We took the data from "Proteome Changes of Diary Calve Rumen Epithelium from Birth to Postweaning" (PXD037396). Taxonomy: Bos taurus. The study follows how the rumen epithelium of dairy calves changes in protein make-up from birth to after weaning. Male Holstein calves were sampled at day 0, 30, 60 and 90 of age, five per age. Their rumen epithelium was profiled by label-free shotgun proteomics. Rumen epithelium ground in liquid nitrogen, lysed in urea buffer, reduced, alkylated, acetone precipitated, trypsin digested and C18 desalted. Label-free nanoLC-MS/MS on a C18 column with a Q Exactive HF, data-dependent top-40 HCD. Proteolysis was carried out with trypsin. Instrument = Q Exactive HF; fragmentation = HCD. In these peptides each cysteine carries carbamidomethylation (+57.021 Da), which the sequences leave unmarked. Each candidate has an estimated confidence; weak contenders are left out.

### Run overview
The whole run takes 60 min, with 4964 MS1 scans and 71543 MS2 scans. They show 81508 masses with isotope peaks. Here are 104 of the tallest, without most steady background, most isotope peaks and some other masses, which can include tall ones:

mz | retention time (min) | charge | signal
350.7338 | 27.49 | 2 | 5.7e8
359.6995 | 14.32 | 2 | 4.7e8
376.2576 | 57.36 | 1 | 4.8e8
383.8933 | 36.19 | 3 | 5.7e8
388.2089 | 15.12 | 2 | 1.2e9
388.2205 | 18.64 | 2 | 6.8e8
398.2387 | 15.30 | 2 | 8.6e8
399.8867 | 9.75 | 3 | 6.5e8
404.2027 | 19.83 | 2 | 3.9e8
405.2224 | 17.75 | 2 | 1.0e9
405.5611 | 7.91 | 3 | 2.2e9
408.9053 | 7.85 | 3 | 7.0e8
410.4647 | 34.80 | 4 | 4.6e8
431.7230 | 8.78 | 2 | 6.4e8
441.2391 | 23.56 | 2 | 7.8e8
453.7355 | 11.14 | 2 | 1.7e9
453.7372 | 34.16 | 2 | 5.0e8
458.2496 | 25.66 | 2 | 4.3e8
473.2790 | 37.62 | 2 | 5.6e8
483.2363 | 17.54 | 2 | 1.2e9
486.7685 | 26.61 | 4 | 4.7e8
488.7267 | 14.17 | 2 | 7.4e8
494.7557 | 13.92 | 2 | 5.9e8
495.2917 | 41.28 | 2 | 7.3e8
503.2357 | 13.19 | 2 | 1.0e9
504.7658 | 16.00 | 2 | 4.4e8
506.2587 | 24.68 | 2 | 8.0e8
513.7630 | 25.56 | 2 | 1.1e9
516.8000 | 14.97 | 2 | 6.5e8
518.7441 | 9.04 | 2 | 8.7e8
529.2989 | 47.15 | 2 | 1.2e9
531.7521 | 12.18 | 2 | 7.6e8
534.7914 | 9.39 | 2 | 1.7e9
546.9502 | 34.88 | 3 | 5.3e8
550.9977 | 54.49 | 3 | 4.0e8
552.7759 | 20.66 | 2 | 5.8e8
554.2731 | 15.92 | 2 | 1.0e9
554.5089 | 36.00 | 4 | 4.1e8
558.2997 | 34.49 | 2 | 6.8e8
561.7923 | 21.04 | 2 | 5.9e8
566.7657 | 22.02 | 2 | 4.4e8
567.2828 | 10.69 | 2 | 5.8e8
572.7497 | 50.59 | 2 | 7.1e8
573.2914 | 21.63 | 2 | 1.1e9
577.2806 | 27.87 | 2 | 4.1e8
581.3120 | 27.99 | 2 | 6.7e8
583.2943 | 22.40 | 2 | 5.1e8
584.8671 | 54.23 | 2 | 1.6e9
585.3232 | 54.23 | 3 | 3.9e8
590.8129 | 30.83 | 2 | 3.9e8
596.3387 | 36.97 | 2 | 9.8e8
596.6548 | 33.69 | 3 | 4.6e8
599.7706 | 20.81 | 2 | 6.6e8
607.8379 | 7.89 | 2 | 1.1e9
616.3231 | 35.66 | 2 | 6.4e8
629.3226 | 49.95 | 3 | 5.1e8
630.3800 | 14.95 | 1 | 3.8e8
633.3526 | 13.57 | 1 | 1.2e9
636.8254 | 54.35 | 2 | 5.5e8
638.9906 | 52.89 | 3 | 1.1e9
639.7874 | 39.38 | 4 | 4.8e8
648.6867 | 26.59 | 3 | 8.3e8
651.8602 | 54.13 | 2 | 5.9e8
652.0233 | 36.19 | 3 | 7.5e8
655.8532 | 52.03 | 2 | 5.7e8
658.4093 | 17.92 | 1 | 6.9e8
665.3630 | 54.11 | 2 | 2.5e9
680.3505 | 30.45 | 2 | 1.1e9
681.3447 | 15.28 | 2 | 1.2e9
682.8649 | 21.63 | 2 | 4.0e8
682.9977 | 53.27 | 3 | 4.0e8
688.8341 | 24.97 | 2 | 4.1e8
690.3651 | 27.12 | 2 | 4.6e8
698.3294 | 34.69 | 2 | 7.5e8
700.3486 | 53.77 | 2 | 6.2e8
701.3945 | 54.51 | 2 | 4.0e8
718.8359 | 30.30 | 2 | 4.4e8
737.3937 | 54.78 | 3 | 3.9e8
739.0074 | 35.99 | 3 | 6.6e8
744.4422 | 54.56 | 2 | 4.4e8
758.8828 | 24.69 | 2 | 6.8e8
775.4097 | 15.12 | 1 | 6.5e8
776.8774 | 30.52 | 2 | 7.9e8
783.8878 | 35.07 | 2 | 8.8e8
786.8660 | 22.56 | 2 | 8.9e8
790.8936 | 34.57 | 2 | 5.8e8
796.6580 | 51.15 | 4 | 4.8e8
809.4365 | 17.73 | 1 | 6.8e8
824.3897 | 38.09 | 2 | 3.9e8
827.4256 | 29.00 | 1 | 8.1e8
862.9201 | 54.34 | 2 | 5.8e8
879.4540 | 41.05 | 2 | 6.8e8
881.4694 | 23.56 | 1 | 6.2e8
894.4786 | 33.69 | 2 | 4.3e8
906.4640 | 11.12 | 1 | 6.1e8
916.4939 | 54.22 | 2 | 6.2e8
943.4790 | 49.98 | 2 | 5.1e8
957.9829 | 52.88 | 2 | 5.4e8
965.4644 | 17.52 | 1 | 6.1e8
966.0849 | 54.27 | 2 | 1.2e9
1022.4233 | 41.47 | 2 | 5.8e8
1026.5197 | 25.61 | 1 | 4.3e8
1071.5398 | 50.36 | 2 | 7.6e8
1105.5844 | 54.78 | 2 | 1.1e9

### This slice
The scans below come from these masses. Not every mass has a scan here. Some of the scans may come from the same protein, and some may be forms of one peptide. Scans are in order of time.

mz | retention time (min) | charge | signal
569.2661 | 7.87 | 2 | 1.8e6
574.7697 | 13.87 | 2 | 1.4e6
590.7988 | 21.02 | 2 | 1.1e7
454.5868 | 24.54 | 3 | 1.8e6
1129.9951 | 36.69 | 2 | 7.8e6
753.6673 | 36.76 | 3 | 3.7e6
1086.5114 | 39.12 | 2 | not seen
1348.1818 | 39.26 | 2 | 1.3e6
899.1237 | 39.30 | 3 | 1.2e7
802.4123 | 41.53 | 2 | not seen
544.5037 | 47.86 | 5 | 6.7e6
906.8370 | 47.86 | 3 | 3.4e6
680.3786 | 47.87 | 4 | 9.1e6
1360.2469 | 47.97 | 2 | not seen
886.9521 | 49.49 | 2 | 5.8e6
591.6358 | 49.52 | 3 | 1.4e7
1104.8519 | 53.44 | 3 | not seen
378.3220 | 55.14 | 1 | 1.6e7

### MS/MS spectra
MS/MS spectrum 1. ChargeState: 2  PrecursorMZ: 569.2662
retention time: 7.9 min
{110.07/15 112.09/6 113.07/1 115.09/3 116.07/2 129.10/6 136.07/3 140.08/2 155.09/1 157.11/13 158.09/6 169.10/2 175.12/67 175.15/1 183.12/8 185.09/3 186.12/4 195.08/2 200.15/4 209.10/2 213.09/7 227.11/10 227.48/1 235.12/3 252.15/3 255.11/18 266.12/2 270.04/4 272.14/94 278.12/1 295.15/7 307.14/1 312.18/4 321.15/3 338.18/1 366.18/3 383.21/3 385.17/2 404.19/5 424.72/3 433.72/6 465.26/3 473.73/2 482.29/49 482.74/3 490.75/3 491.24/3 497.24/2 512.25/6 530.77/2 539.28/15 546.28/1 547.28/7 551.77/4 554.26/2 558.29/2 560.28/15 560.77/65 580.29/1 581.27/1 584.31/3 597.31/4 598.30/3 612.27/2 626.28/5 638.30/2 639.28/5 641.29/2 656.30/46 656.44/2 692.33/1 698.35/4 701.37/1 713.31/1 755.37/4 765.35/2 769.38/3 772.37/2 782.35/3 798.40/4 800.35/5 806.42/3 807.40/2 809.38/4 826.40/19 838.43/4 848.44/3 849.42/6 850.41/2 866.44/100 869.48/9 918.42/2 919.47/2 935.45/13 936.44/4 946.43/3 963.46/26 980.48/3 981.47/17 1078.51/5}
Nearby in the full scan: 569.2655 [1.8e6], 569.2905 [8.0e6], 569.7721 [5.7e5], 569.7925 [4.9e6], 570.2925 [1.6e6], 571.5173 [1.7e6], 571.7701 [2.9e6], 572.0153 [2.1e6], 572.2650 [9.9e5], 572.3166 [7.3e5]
Peptide: RDPQESSYR
Assignment confidence: 99%
From: LIM and SH3 domain protein 1 (LASP1, Q3B7M5)
Fragment ions:
- 175.12: y1
- 338.18: y2
- 512.25: y4
- 641.29: y5
- 385.17: y6++
- 272.14: b2
- 497.24: b4
- 626.28: b5
- 800.35: b7
- 157.11: y1-H2O
- 158.09: y1-NH3
- 321.15: y2-NH3
- 255.11: b2-NH3
- 782.35: b7-H2O
- 112.09: Imm-R-NH3
- 136.07: Imm-Y

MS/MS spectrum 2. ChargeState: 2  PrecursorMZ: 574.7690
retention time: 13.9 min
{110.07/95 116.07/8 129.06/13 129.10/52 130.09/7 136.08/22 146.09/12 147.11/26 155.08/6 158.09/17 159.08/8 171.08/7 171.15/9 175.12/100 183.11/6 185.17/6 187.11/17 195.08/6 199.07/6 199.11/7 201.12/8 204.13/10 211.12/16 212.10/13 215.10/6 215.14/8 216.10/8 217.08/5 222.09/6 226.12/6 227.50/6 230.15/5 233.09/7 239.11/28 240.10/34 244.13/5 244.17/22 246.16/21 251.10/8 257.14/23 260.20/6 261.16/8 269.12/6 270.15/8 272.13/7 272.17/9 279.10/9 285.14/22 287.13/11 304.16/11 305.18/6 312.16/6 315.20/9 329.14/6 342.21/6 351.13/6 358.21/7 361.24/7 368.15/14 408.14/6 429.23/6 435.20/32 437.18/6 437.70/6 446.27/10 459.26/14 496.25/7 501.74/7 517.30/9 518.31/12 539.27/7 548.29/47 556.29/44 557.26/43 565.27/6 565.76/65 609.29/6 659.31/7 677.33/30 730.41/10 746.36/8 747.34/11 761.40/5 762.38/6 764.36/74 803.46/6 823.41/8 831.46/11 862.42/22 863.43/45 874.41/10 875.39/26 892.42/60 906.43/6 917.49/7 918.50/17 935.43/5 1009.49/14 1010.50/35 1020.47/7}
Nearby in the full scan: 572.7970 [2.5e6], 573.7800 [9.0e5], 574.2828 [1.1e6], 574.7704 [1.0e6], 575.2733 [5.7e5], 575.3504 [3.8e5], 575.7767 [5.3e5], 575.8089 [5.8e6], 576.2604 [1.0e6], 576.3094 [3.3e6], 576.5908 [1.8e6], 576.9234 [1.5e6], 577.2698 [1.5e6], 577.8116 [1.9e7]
Peptide: QQQSELMER
Assignment confidence: 99%
From: Vasodilator-stimulated phosphoprotein (VASP, Q2TA49)
Fragment ions:
- 175.12: y1
- 304.16: y2
- 435.20: y3
- 548.29: y4
- 677.33: y5
- 764.36: y6
- 892.42: y7
- 1020.47: y8
- 158.09: y1-NH3
- 287.13: y2-NH3
- 659.31: y5-H2O
- 874.41: y7-H2O
- 875.39: y7-NH3
- 437.70: y7-H2O++
- 501.74: y8-H2O++
- 239.11: b2-H2O
- 240.10: b2-NH3
- 368.15: b3-NH3
- 565.76: precursor-H2O++

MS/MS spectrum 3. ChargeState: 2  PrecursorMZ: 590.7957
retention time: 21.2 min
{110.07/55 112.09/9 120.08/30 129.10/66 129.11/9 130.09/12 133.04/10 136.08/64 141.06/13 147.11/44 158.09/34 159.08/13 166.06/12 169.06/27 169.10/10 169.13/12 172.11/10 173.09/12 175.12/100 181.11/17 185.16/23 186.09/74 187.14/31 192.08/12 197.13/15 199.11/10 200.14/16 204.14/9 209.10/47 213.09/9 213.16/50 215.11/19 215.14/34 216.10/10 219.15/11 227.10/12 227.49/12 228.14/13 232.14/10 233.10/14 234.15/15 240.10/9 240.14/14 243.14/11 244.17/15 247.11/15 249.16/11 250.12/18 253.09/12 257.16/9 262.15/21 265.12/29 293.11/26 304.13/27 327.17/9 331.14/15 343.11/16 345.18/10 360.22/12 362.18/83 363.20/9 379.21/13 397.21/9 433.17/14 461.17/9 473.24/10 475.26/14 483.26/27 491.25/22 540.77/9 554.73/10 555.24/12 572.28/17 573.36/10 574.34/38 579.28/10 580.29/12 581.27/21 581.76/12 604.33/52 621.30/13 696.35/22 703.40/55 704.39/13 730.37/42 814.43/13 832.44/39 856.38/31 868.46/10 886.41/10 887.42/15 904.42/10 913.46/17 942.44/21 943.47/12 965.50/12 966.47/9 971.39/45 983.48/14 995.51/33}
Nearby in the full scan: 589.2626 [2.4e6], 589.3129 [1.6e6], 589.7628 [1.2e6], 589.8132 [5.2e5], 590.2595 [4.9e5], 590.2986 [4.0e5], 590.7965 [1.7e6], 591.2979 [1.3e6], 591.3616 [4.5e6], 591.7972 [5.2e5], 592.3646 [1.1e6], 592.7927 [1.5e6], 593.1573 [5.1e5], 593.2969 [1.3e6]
Peptide: ANYEVLESQK
Assignment confidence: 99%
From: 26S proteasome non-ATPase regulatory subunit 9 (PSMD9, Q3SZ19)
Fragment ions:
- 147.11: y1
- 491.25: y4
- 604.33: y5
- 703.40: y6
- 832.44: y7
- 995.51: y8
- 186.09: b2
- 129.10: y1-H2O
- 130.09: y1-NH3
- 257.16: y2-H2O
- 345.18: y3-NH3
- 473.24: y4-H2O
- 814.43: y7-H2O
- 169.06: b2-NH3
- 331.14: b3-H2O
- 461.17: b4-NH3
- 158.09: a2
- 136.08: Imm-Y

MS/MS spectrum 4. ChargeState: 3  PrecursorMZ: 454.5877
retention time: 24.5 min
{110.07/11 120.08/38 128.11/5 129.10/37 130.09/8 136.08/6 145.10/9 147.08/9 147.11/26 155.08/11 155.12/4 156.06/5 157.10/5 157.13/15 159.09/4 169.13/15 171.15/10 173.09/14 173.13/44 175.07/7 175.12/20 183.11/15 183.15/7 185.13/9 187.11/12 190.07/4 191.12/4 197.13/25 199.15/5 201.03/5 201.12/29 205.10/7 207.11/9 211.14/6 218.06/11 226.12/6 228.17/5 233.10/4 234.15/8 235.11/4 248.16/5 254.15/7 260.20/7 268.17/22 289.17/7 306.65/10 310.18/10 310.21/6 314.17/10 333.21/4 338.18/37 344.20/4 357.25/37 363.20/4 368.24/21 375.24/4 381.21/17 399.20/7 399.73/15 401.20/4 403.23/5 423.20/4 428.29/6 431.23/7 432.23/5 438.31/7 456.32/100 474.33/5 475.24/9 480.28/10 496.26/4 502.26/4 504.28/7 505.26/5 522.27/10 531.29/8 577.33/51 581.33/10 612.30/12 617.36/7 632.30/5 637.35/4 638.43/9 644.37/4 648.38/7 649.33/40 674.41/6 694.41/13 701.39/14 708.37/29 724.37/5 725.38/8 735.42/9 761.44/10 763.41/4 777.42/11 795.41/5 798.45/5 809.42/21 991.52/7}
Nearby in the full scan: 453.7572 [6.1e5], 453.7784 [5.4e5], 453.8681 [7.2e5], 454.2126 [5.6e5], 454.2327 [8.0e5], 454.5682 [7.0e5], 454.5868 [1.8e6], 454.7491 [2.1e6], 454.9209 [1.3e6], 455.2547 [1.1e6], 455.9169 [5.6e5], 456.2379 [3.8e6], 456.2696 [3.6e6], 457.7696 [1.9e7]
Peptide: ATVVDVKPVDYR
Assignment confidence: 90%
From: Replication protein A subunit (RPA1, Q0VCV0)
Fragment ions:
- 175.12: y1
- 338.18: y2
- 649.33: y5
- 777.42: y6
- 991.52: y8
- 496.26: y8++
- 173.09: b2
- 632.30: y5-NH3
- 637.35: y11-NH3++
- 155.08: b2-H2O
- 254.15: b3-H2O
- 504.28: b10-NH3++
- 145.10: a2
- 136.08: Imm-Y
Further peaks fit a co-eluting peptide: VTMPVAYK, charge 2, m/z 454.75; its peaks: y1 147.11, b2 201.12, y2 310.18, y3 381.21, y4 480.28, y5 577.33, y6 708.37, y7 809.42

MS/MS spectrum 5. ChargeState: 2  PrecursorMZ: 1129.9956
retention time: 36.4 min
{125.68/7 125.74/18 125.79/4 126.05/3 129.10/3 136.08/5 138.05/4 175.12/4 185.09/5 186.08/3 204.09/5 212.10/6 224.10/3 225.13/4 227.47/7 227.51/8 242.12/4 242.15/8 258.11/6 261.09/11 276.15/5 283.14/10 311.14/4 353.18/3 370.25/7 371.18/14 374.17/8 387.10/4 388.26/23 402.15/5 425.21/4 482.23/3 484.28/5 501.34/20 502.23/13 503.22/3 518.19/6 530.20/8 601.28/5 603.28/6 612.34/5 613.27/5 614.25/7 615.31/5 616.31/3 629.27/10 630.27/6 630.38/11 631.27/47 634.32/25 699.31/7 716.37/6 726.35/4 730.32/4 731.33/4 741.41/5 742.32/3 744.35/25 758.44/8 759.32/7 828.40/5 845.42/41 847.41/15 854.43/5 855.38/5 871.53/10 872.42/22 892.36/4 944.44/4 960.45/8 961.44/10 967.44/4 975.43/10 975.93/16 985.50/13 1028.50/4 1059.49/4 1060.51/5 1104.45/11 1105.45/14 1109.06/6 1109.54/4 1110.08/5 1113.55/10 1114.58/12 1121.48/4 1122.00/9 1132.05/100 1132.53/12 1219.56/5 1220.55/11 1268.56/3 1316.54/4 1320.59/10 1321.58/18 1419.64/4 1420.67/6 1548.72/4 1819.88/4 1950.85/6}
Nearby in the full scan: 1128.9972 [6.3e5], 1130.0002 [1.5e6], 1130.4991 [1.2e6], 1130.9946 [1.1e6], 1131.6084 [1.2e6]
Peptide: FYPSGCQVTCVDPNPNFEK
Assignment confidence: 99%
From: Methyltransferase like 7A (METTL7A, Q3MHK8)
Fragment ions:
- 276.15: y2
- 634.32: y5
- 845.42: y7
- 960.45: y8
- 1059.49: y9
- 1219.56: y10
- 1320.59: y11
- 1419.64: y12
- 311.14: b2
- 616.31: y5-H2O
- 731.33: y6-NH3
- 828.40: y7-NH3
- 601.28: y10-H2O++
- 283.14: a2
- 1121.48: precursor-NH3++
- 136.08: Imm-Y
- 1060.51: y9 13C

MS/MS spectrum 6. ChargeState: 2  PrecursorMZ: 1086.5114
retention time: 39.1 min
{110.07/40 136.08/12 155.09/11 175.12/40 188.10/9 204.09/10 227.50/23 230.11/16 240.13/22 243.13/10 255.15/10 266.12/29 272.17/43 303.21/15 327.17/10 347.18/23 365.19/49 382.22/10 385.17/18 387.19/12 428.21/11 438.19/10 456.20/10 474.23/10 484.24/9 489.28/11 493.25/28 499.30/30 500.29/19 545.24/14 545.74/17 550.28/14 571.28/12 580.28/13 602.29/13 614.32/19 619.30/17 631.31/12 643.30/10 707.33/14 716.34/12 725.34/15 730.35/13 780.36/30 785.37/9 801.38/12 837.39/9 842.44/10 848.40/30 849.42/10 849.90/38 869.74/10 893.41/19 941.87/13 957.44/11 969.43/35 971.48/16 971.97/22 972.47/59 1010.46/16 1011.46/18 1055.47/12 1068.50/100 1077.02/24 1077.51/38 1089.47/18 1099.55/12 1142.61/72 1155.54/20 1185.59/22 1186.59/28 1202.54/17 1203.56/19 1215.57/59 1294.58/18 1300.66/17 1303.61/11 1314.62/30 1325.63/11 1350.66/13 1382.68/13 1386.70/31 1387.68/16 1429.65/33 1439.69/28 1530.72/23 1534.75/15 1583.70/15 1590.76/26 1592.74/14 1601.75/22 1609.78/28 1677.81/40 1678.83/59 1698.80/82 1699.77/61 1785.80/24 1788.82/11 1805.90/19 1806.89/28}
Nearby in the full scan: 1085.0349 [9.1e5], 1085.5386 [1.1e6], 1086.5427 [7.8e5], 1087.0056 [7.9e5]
Peptide: GSLESPATDVFGYTEEGEKR
Assignment confidence: 99%
From: 26S proteasome non-ATPase regulatory subunit 12 (PSMD12, Q2KJ25)
Fragment ions:
- 175.12: y1
- 303.21: y2
- 489.28: y4
- 848.40: y7
- 1011.46: y8
- 1068.50: y9
- 1215.57: y10
- 1314.62: y11
- 1429.65: y12
- 1530.72: y13
- 1601.75: y14
- 801.38: y14++
- 1698.80: y15
- 849.90: y15++
- 1785.80: y16
- 893.41: y16++
- 387.19: b4
- 474.23: b5
- 571.28: b6
- 957.44: b10
- 1583.70: y14-H2O
- 240.13: b3-H2O
- 456.20: b5-H2O
- 725.34: b8-H2O
- 1077.51: precursor-H2O++
- 385.17: int(ESPA)
- 484.24: int(PATDV)
- 631.31: int(PATDVF)
- 136.08: Imm-Y

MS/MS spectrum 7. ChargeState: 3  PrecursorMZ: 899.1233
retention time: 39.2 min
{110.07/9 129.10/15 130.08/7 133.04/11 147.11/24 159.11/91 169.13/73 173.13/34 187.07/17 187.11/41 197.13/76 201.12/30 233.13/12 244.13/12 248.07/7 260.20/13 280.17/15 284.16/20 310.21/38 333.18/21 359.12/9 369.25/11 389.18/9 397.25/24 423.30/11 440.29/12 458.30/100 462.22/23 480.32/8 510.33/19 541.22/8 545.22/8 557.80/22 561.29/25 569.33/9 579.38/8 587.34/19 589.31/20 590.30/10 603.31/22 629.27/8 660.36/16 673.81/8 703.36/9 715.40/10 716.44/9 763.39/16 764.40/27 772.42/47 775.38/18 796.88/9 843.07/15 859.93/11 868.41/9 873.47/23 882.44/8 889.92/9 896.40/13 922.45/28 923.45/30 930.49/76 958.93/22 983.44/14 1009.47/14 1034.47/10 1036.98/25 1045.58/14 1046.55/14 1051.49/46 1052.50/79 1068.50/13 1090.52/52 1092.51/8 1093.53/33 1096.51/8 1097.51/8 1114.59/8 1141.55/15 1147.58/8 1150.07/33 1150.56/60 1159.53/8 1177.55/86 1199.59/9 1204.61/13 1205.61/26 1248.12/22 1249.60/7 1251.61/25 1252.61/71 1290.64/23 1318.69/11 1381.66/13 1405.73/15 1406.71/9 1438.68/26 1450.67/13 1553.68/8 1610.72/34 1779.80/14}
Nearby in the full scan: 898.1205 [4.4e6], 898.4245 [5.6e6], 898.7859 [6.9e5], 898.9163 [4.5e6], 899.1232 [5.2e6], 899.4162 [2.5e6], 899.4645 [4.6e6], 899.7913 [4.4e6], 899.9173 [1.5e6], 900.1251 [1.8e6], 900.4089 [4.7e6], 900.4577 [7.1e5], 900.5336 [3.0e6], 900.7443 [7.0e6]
Peptide: LSPVILGVHGGSQCLSCGTGQEPTLK
Assignment confidence: 99%
From: Interleukin-1 (IL1F5, Q0VC52)
Fragment ions:
- 147.11: y1
- 260.20: y2
- 458.30: y4
- 587.34: y5
- 715.40: y6
- 772.42: y7
- 873.47: y8
- 930.49: y9
- 1090.52: y10
- 1177.55: y11
- 1290.64: y12
- 1450.67: y13
- 1779.80: y17
- 958.93: y18++
- 1036.98: y20++
- 1093.53: y21++
- 1150.07: y22++
- 1199.59: y23++
- 1248.12: y24++
- 201.12: b2
- 397.25: b4
- 510.33: b5
- 1405.73: b14
- 703.36: b14++
- 129.10: y1-H2O
- 130.08: y1-NH3
- 440.29: y4-H2O
- 569.33: y5-H2O
- 1159.53: y11-H2O
- 1141.55: y22-NH3++
- 280.17: b3-H2O
- 173.13: a2
- 369.25: a4
- 284.16: int(SPV)
- 310.21: int(PVI)
- 423.30: int(PVIL)
- 480.32: int(PVILG)
- 579.38: int(PVILGV)
- 110.07: Imm-H
- 133.04: Imm-C(cam)
- 1150.56: y22++ 13C

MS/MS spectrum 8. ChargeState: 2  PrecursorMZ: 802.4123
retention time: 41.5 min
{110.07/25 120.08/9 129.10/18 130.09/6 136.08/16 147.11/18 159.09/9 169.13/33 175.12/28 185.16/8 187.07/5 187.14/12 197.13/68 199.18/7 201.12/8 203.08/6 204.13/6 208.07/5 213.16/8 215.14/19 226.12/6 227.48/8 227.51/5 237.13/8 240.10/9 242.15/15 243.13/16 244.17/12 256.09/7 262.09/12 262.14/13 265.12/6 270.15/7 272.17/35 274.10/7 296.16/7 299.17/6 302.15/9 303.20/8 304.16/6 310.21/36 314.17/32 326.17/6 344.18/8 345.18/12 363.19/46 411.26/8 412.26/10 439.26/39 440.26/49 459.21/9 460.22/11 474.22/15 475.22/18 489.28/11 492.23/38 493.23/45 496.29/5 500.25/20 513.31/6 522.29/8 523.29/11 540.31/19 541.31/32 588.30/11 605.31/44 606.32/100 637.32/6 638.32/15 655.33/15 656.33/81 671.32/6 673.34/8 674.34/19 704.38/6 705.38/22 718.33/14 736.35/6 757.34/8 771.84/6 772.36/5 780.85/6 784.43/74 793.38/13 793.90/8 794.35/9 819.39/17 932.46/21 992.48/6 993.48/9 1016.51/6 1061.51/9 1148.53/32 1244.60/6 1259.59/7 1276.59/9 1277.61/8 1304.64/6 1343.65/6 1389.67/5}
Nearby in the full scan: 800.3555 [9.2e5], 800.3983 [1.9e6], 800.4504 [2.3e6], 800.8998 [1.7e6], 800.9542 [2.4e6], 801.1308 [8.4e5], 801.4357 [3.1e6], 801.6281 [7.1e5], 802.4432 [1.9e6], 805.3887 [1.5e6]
Peptide: LTLQSELTGDELER
Assignment confidence: 99%
From: Tuftelin (TUFT1, P27628)
Fragment ions:
- 175.12: y1
- 304.16: y2
- 718.33: y6
- 819.39: y7
- 932.46: y8
- 1061.51: y9
- 1148.53: y10
- 1276.59: y11
- 1389.67: y12
- 215.14: b2
- 1259.59: y11-NH3
- 197.13: b2-H2O
- 310.21: b3-H2O
- 439.26: b4-NH3
- 655.33: b6-NH3
- 187.14: a2
- 793.90: precursor-NH3++
- 256.09: int(TGD-H2O)
- 274.10: int(TGD)
- 326.17: int(ELT-H2O)
- 344.18: int(ELT)

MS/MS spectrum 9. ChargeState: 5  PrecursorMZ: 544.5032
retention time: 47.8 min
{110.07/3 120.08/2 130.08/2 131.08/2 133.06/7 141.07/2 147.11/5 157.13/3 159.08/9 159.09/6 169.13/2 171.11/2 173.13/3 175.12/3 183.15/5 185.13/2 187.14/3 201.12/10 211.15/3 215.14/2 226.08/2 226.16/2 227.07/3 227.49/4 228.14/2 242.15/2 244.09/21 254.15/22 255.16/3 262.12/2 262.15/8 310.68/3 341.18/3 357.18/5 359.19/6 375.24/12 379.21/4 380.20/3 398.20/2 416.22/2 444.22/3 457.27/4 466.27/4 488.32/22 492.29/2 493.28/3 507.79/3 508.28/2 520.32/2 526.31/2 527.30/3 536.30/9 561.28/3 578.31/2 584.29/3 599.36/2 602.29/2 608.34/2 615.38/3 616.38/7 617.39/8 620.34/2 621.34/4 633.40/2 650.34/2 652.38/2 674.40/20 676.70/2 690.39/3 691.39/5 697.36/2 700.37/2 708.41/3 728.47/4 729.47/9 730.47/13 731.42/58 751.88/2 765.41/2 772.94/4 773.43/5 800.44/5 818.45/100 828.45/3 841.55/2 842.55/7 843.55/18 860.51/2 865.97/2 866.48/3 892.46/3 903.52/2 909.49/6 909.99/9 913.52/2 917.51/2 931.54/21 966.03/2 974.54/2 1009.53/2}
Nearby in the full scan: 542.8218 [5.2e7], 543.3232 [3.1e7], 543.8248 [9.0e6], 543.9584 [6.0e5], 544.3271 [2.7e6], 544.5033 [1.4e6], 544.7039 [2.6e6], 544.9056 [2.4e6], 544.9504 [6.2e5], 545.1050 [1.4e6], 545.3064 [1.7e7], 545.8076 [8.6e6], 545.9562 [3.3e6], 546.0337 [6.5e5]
Peptide: LQHLQAPLSWELVRPHIYGYAVK
Assignment confidence: 90%
From: Methyltransferase like 7A (METTL7A, Q3MHK8)
Fragment ions:
- 147.11: y1
- 700.37: y6
- 708.41: y12++
- 772.94: y13++
- 865.97: y14++
- 909.49: y15++
- 966.03: y16++
- 676.70: y17+++
- 242.15: b2
- 379.21: b3
- 492.29: b4
- 620.34: b5
- 310.68: b5++
- 691.39: b6
- 130.08: y1-NH3
- 110.07: Imm-H
- 159.09: Imm-W
- 909.99: y15++ 13C
Further peaks fit a co-eluting peptide: GTLSGWILSR, charge 2, m/z 545.31; its peaks: b2 159.08, y1 175.12, y2 262.15, b4 359.19, y3 375.24, y4 488.32, b6 602.29, y5 674.40, y6 731.42, y7 818.45, y8 931.54

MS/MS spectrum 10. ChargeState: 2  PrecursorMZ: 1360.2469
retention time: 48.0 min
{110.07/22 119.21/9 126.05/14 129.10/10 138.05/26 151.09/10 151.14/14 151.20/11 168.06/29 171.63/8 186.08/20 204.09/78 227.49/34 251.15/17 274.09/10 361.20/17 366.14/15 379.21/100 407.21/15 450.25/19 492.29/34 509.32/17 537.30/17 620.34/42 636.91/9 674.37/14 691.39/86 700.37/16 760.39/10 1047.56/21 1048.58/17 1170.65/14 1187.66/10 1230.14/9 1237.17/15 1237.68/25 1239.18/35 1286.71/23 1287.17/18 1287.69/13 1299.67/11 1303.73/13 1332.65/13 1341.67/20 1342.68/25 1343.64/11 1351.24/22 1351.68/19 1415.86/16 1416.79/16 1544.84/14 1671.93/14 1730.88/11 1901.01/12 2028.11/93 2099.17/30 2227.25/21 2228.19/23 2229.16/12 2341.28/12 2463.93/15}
Peptide: LQHLQAPLSWELVRPHIYGYAVK as its M+1 isotope
Assignment confidence: 99%
From: Methyltransferase like 7A (METTL7A, Q3MHK8)
Fragment ions:
- 537.30: y5
- 700.37: y6
- 1047.56: y9
- 1544.84: y13
- 2028.11: y17
- 2099.17: y18
- 1170.65: y20++
- 1239.18: y21++
- 379.21: b3
- 492.29: b4
- 620.34: b5
- 691.39: b6
- 1416.79: b12
- 1671.93: b14
- 1237.17: b21++
- 1286.71: b22++
- 129.10: y1-H2O
- 361.20: b3-H2O
- 674.37: b6-NH3
- 1351.24: precursor-NH3++
- 251.15: int(HL)
- 450.25: int(HLQA)
- 110.07: Imm-H
- 1237.68: b21++ 13C

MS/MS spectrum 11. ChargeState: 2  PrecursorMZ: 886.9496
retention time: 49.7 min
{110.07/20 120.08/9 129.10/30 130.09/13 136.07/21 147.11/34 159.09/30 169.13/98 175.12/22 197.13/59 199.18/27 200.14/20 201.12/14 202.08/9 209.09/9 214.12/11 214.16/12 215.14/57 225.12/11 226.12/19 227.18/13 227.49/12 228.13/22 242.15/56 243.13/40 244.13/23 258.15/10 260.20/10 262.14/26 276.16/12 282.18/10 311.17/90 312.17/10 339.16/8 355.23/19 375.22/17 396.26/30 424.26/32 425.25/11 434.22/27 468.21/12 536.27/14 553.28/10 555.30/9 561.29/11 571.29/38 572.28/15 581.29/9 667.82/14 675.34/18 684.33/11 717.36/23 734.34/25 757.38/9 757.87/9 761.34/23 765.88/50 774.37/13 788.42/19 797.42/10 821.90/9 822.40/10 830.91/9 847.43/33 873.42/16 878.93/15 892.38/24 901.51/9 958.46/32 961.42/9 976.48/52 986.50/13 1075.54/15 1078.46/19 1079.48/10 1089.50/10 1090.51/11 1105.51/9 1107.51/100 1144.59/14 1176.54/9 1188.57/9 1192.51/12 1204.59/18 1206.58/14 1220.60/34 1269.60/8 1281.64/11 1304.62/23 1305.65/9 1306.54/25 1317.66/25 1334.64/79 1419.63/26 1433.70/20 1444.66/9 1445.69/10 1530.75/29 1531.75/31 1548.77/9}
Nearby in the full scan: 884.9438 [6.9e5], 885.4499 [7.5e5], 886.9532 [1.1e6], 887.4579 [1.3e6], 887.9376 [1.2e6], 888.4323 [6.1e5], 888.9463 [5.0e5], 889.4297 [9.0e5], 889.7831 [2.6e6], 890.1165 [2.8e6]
Peptide: LEPVNIMELYHSAEK
Assignment confidence: 99%
From: Interleukin-1 (IL1F5, Q0VC52)
Fragment ions:
- 147.11: y1
- 276.16: y2
- 434.22: y4
- 571.29: y5
- 734.34: y6
- 847.43: y7
- 976.48: y8
- 1107.51: y9
- 1220.60: y10
- 1334.64: y11
- 667.82: y11++
- 1433.70: y12
- 717.36: y12++
- 1530.75: y13
- 765.88: y13++
- 243.13: b2
- 797.42: b7
- 129.10: y1-H2O
- 130.09: y1-NH3
- 258.15: y2-H2O
- 553.28: y5-H2O
- 958.46: y8-H2O
- 1089.50: y9-H2O
- 757.38: y13-NH3++
- 821.90: y14-NH3++
- 225.12: b2-H2O
- 536.27: b5-NH3
- 215.14: a2
- 311.17: int(PVN)
- 424.26: int(PVNI)
- 555.30: int(PVNIM)
- 110.07: Imm-H
- 136.07: Imm-Y
- 822.40: y14-NH3++ 13C
- 1090.51: y9-H2O 13C
- 1531.75: y13 13C
Further peaks fit a co-eluting peptide: ILDKCNEIINWLDK, charge 2, m/z 887.48; its peaks: b2 227.18, y2 262.14, y3 375.22, y5 675.34, b7 873.42, y7 901.51, b8 986.50

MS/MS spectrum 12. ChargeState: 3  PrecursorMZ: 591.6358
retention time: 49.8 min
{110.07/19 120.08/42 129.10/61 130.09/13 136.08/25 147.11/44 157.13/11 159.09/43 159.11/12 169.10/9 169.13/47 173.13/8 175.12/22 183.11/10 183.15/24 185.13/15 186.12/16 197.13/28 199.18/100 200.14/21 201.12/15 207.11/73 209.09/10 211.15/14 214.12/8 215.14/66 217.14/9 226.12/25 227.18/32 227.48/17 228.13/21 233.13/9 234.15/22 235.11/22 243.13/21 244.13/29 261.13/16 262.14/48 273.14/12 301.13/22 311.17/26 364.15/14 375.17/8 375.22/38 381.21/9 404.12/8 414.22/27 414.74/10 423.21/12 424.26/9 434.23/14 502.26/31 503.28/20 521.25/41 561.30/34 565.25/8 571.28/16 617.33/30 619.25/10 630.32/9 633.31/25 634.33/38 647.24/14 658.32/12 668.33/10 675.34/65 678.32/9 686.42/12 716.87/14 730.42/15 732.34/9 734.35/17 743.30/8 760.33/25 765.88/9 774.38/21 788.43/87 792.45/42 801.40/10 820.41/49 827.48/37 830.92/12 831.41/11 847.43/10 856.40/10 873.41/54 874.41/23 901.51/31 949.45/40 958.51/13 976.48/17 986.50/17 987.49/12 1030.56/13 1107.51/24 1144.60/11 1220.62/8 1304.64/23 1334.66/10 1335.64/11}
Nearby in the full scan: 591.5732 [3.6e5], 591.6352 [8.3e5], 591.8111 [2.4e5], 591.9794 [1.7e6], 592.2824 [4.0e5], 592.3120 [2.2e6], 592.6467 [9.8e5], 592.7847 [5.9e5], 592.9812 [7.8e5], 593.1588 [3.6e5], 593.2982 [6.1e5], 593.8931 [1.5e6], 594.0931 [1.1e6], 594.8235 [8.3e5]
Same neutral mass as scan 11, at another charge and at about the same time. Shared peaks include scan 11's y5, y6, y7, y8, y9, y10, y11 and y13++.
Peptide: LEPVNIMELYHSAEK
Assignment confidence: 90%
From: Interleukin-1 (IL1F5, Q0VC52)
Fragment ions:
- 147.11: y1
- 434.23: y4
- 571.28: y5
- 734.35: y6
- 847.43: y7
- 976.48: y8
- 1107.51: y9
- 1220.62: y10
- 1334.66: y11
- 765.88: y13++
- 243.13: b2
- 129.10: y1-H2O
- 130.09: y1-NH3
- 215.14: a2
- 110.07: Imm-H
- 136.08: Imm-Y
Further peaks fit a co-eluting peptide: SFEWLSQMR, charge 2, m/z 592.28; its peaks: y1 175.12, b2 235.11, b3 364.15, y4 521.25, y5 634.33, y6 820.41, y7 949.45

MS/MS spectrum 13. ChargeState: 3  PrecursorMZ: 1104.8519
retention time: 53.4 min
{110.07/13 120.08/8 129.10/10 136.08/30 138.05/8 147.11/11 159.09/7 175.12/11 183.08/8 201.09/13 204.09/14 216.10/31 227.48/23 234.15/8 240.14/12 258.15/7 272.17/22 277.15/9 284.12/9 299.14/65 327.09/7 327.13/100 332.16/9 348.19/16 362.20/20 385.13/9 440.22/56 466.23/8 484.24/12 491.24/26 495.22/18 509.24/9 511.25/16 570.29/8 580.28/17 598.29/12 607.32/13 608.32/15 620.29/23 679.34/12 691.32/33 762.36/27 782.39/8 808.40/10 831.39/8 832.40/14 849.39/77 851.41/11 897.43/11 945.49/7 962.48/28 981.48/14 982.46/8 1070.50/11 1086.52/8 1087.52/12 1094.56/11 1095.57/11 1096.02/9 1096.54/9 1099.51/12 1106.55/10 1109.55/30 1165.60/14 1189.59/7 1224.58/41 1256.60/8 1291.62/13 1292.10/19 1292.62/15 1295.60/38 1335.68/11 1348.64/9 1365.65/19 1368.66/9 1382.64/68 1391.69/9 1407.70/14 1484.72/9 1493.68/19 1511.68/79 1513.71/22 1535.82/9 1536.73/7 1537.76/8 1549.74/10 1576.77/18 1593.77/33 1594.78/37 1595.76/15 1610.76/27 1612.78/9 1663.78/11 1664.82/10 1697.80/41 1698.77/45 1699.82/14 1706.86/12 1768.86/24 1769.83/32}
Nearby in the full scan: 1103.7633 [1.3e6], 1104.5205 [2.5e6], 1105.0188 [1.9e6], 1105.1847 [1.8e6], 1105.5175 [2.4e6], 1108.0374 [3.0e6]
Peptide: SQEGESIAEEISFLESPNPENKDYEELTK
Assignment confidence: 90%
From: Protein sel-1 homolog 1 (SEL1L, F1MGJ5)
Fragment ions:
- 147.11: y1
- 782.39: y6
- 897.43: y7
- 570.29: y9++
- 1365.65: y11
- 1576.77: y13
- 1663.78: y14
- 832.40: y14++
- 1070.50: y18++
- 1291.62: y22++
- 1391.69: y24++
- 1484.72: y26++
- 216.10: b2
- 129.10: y1-H2O
- 1348.64: y11-NH3
- 1382.64: y24-H2O++
- 327.13: b3-H2O
- 385.13: b4-NH3
- 120.08: Imm-F
- 136.08: Imm-Y
Further peaks fit a co-eluting peptide: YYLASVESADFISAAEESQK, charge 2, m/z 1104.52; its peaks: y3 362.20, b3 440.22, b4 511.25, b5 598.29, y5 620.29, y7 762.36, y8 849.39, y9 962.48, y10 1109.55, y11 1224.58, y14 1511.68, y15 1610.76, y16 1697.80

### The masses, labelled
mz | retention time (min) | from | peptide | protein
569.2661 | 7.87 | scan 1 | RDPQESSYR | LASP1
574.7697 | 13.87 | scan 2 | QQQSELMER | VASP
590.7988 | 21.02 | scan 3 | ANYEVLESQK | PSMD9
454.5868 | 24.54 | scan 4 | ATVVDVKPVDYR | RPA1
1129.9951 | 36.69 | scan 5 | FYPSGCQVTCVDPNPNFEK | METTL7A
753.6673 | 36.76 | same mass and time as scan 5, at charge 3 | FYPSGCQVTCVDPNPNFEK | METTL7A
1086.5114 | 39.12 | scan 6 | GSLESPATDVFGYTEEGEKR | PSMD12
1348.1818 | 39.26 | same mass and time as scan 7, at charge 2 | LSPVILGVHGGSQCLSCGTGQEPTLK | IL1F5
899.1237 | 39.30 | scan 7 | LSPVILGVHGGSQCLSCGTGQEPTLK | IL1F5
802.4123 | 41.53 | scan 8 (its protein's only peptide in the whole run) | LTLQSELTGDELER | TUFT1 (rests on one peptide)
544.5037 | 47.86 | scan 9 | LQHLQAPLSWELVRPHIYGYAVK | METTL7A
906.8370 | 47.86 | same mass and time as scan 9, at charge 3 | LQHLQAPLSWELVRPHIYGYAVK | METTL7A
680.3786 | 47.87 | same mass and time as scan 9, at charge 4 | LQHLQAPLSWELVRPHIYGYAVK | METTL7A
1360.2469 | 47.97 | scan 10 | LQHLQAPLSWELVRPHIYGYAVK as its M+1 isotope | METTL7A
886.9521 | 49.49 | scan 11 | LEPVNIMELYHSAEK | IL1F5
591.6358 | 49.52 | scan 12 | LEPVNIMELYHSAEK | IL1F5
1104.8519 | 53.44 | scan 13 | SQEGESIAEEISFLESPNPENKDYEELTK | SEL1L
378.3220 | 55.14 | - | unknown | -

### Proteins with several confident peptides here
- Scans 5, 9 and 10: 2 peptides of Methyltransferase like 7A (METTL7A, Q3MHK8). These scans cover residues 87-105 and 222-244 of its 244 residues.
- Scans 7, 11 and 12: 2 peptides of Interleukin-1 (IL1F5, Q0VC52). These scans cover residues 54-94 of its 155 residues.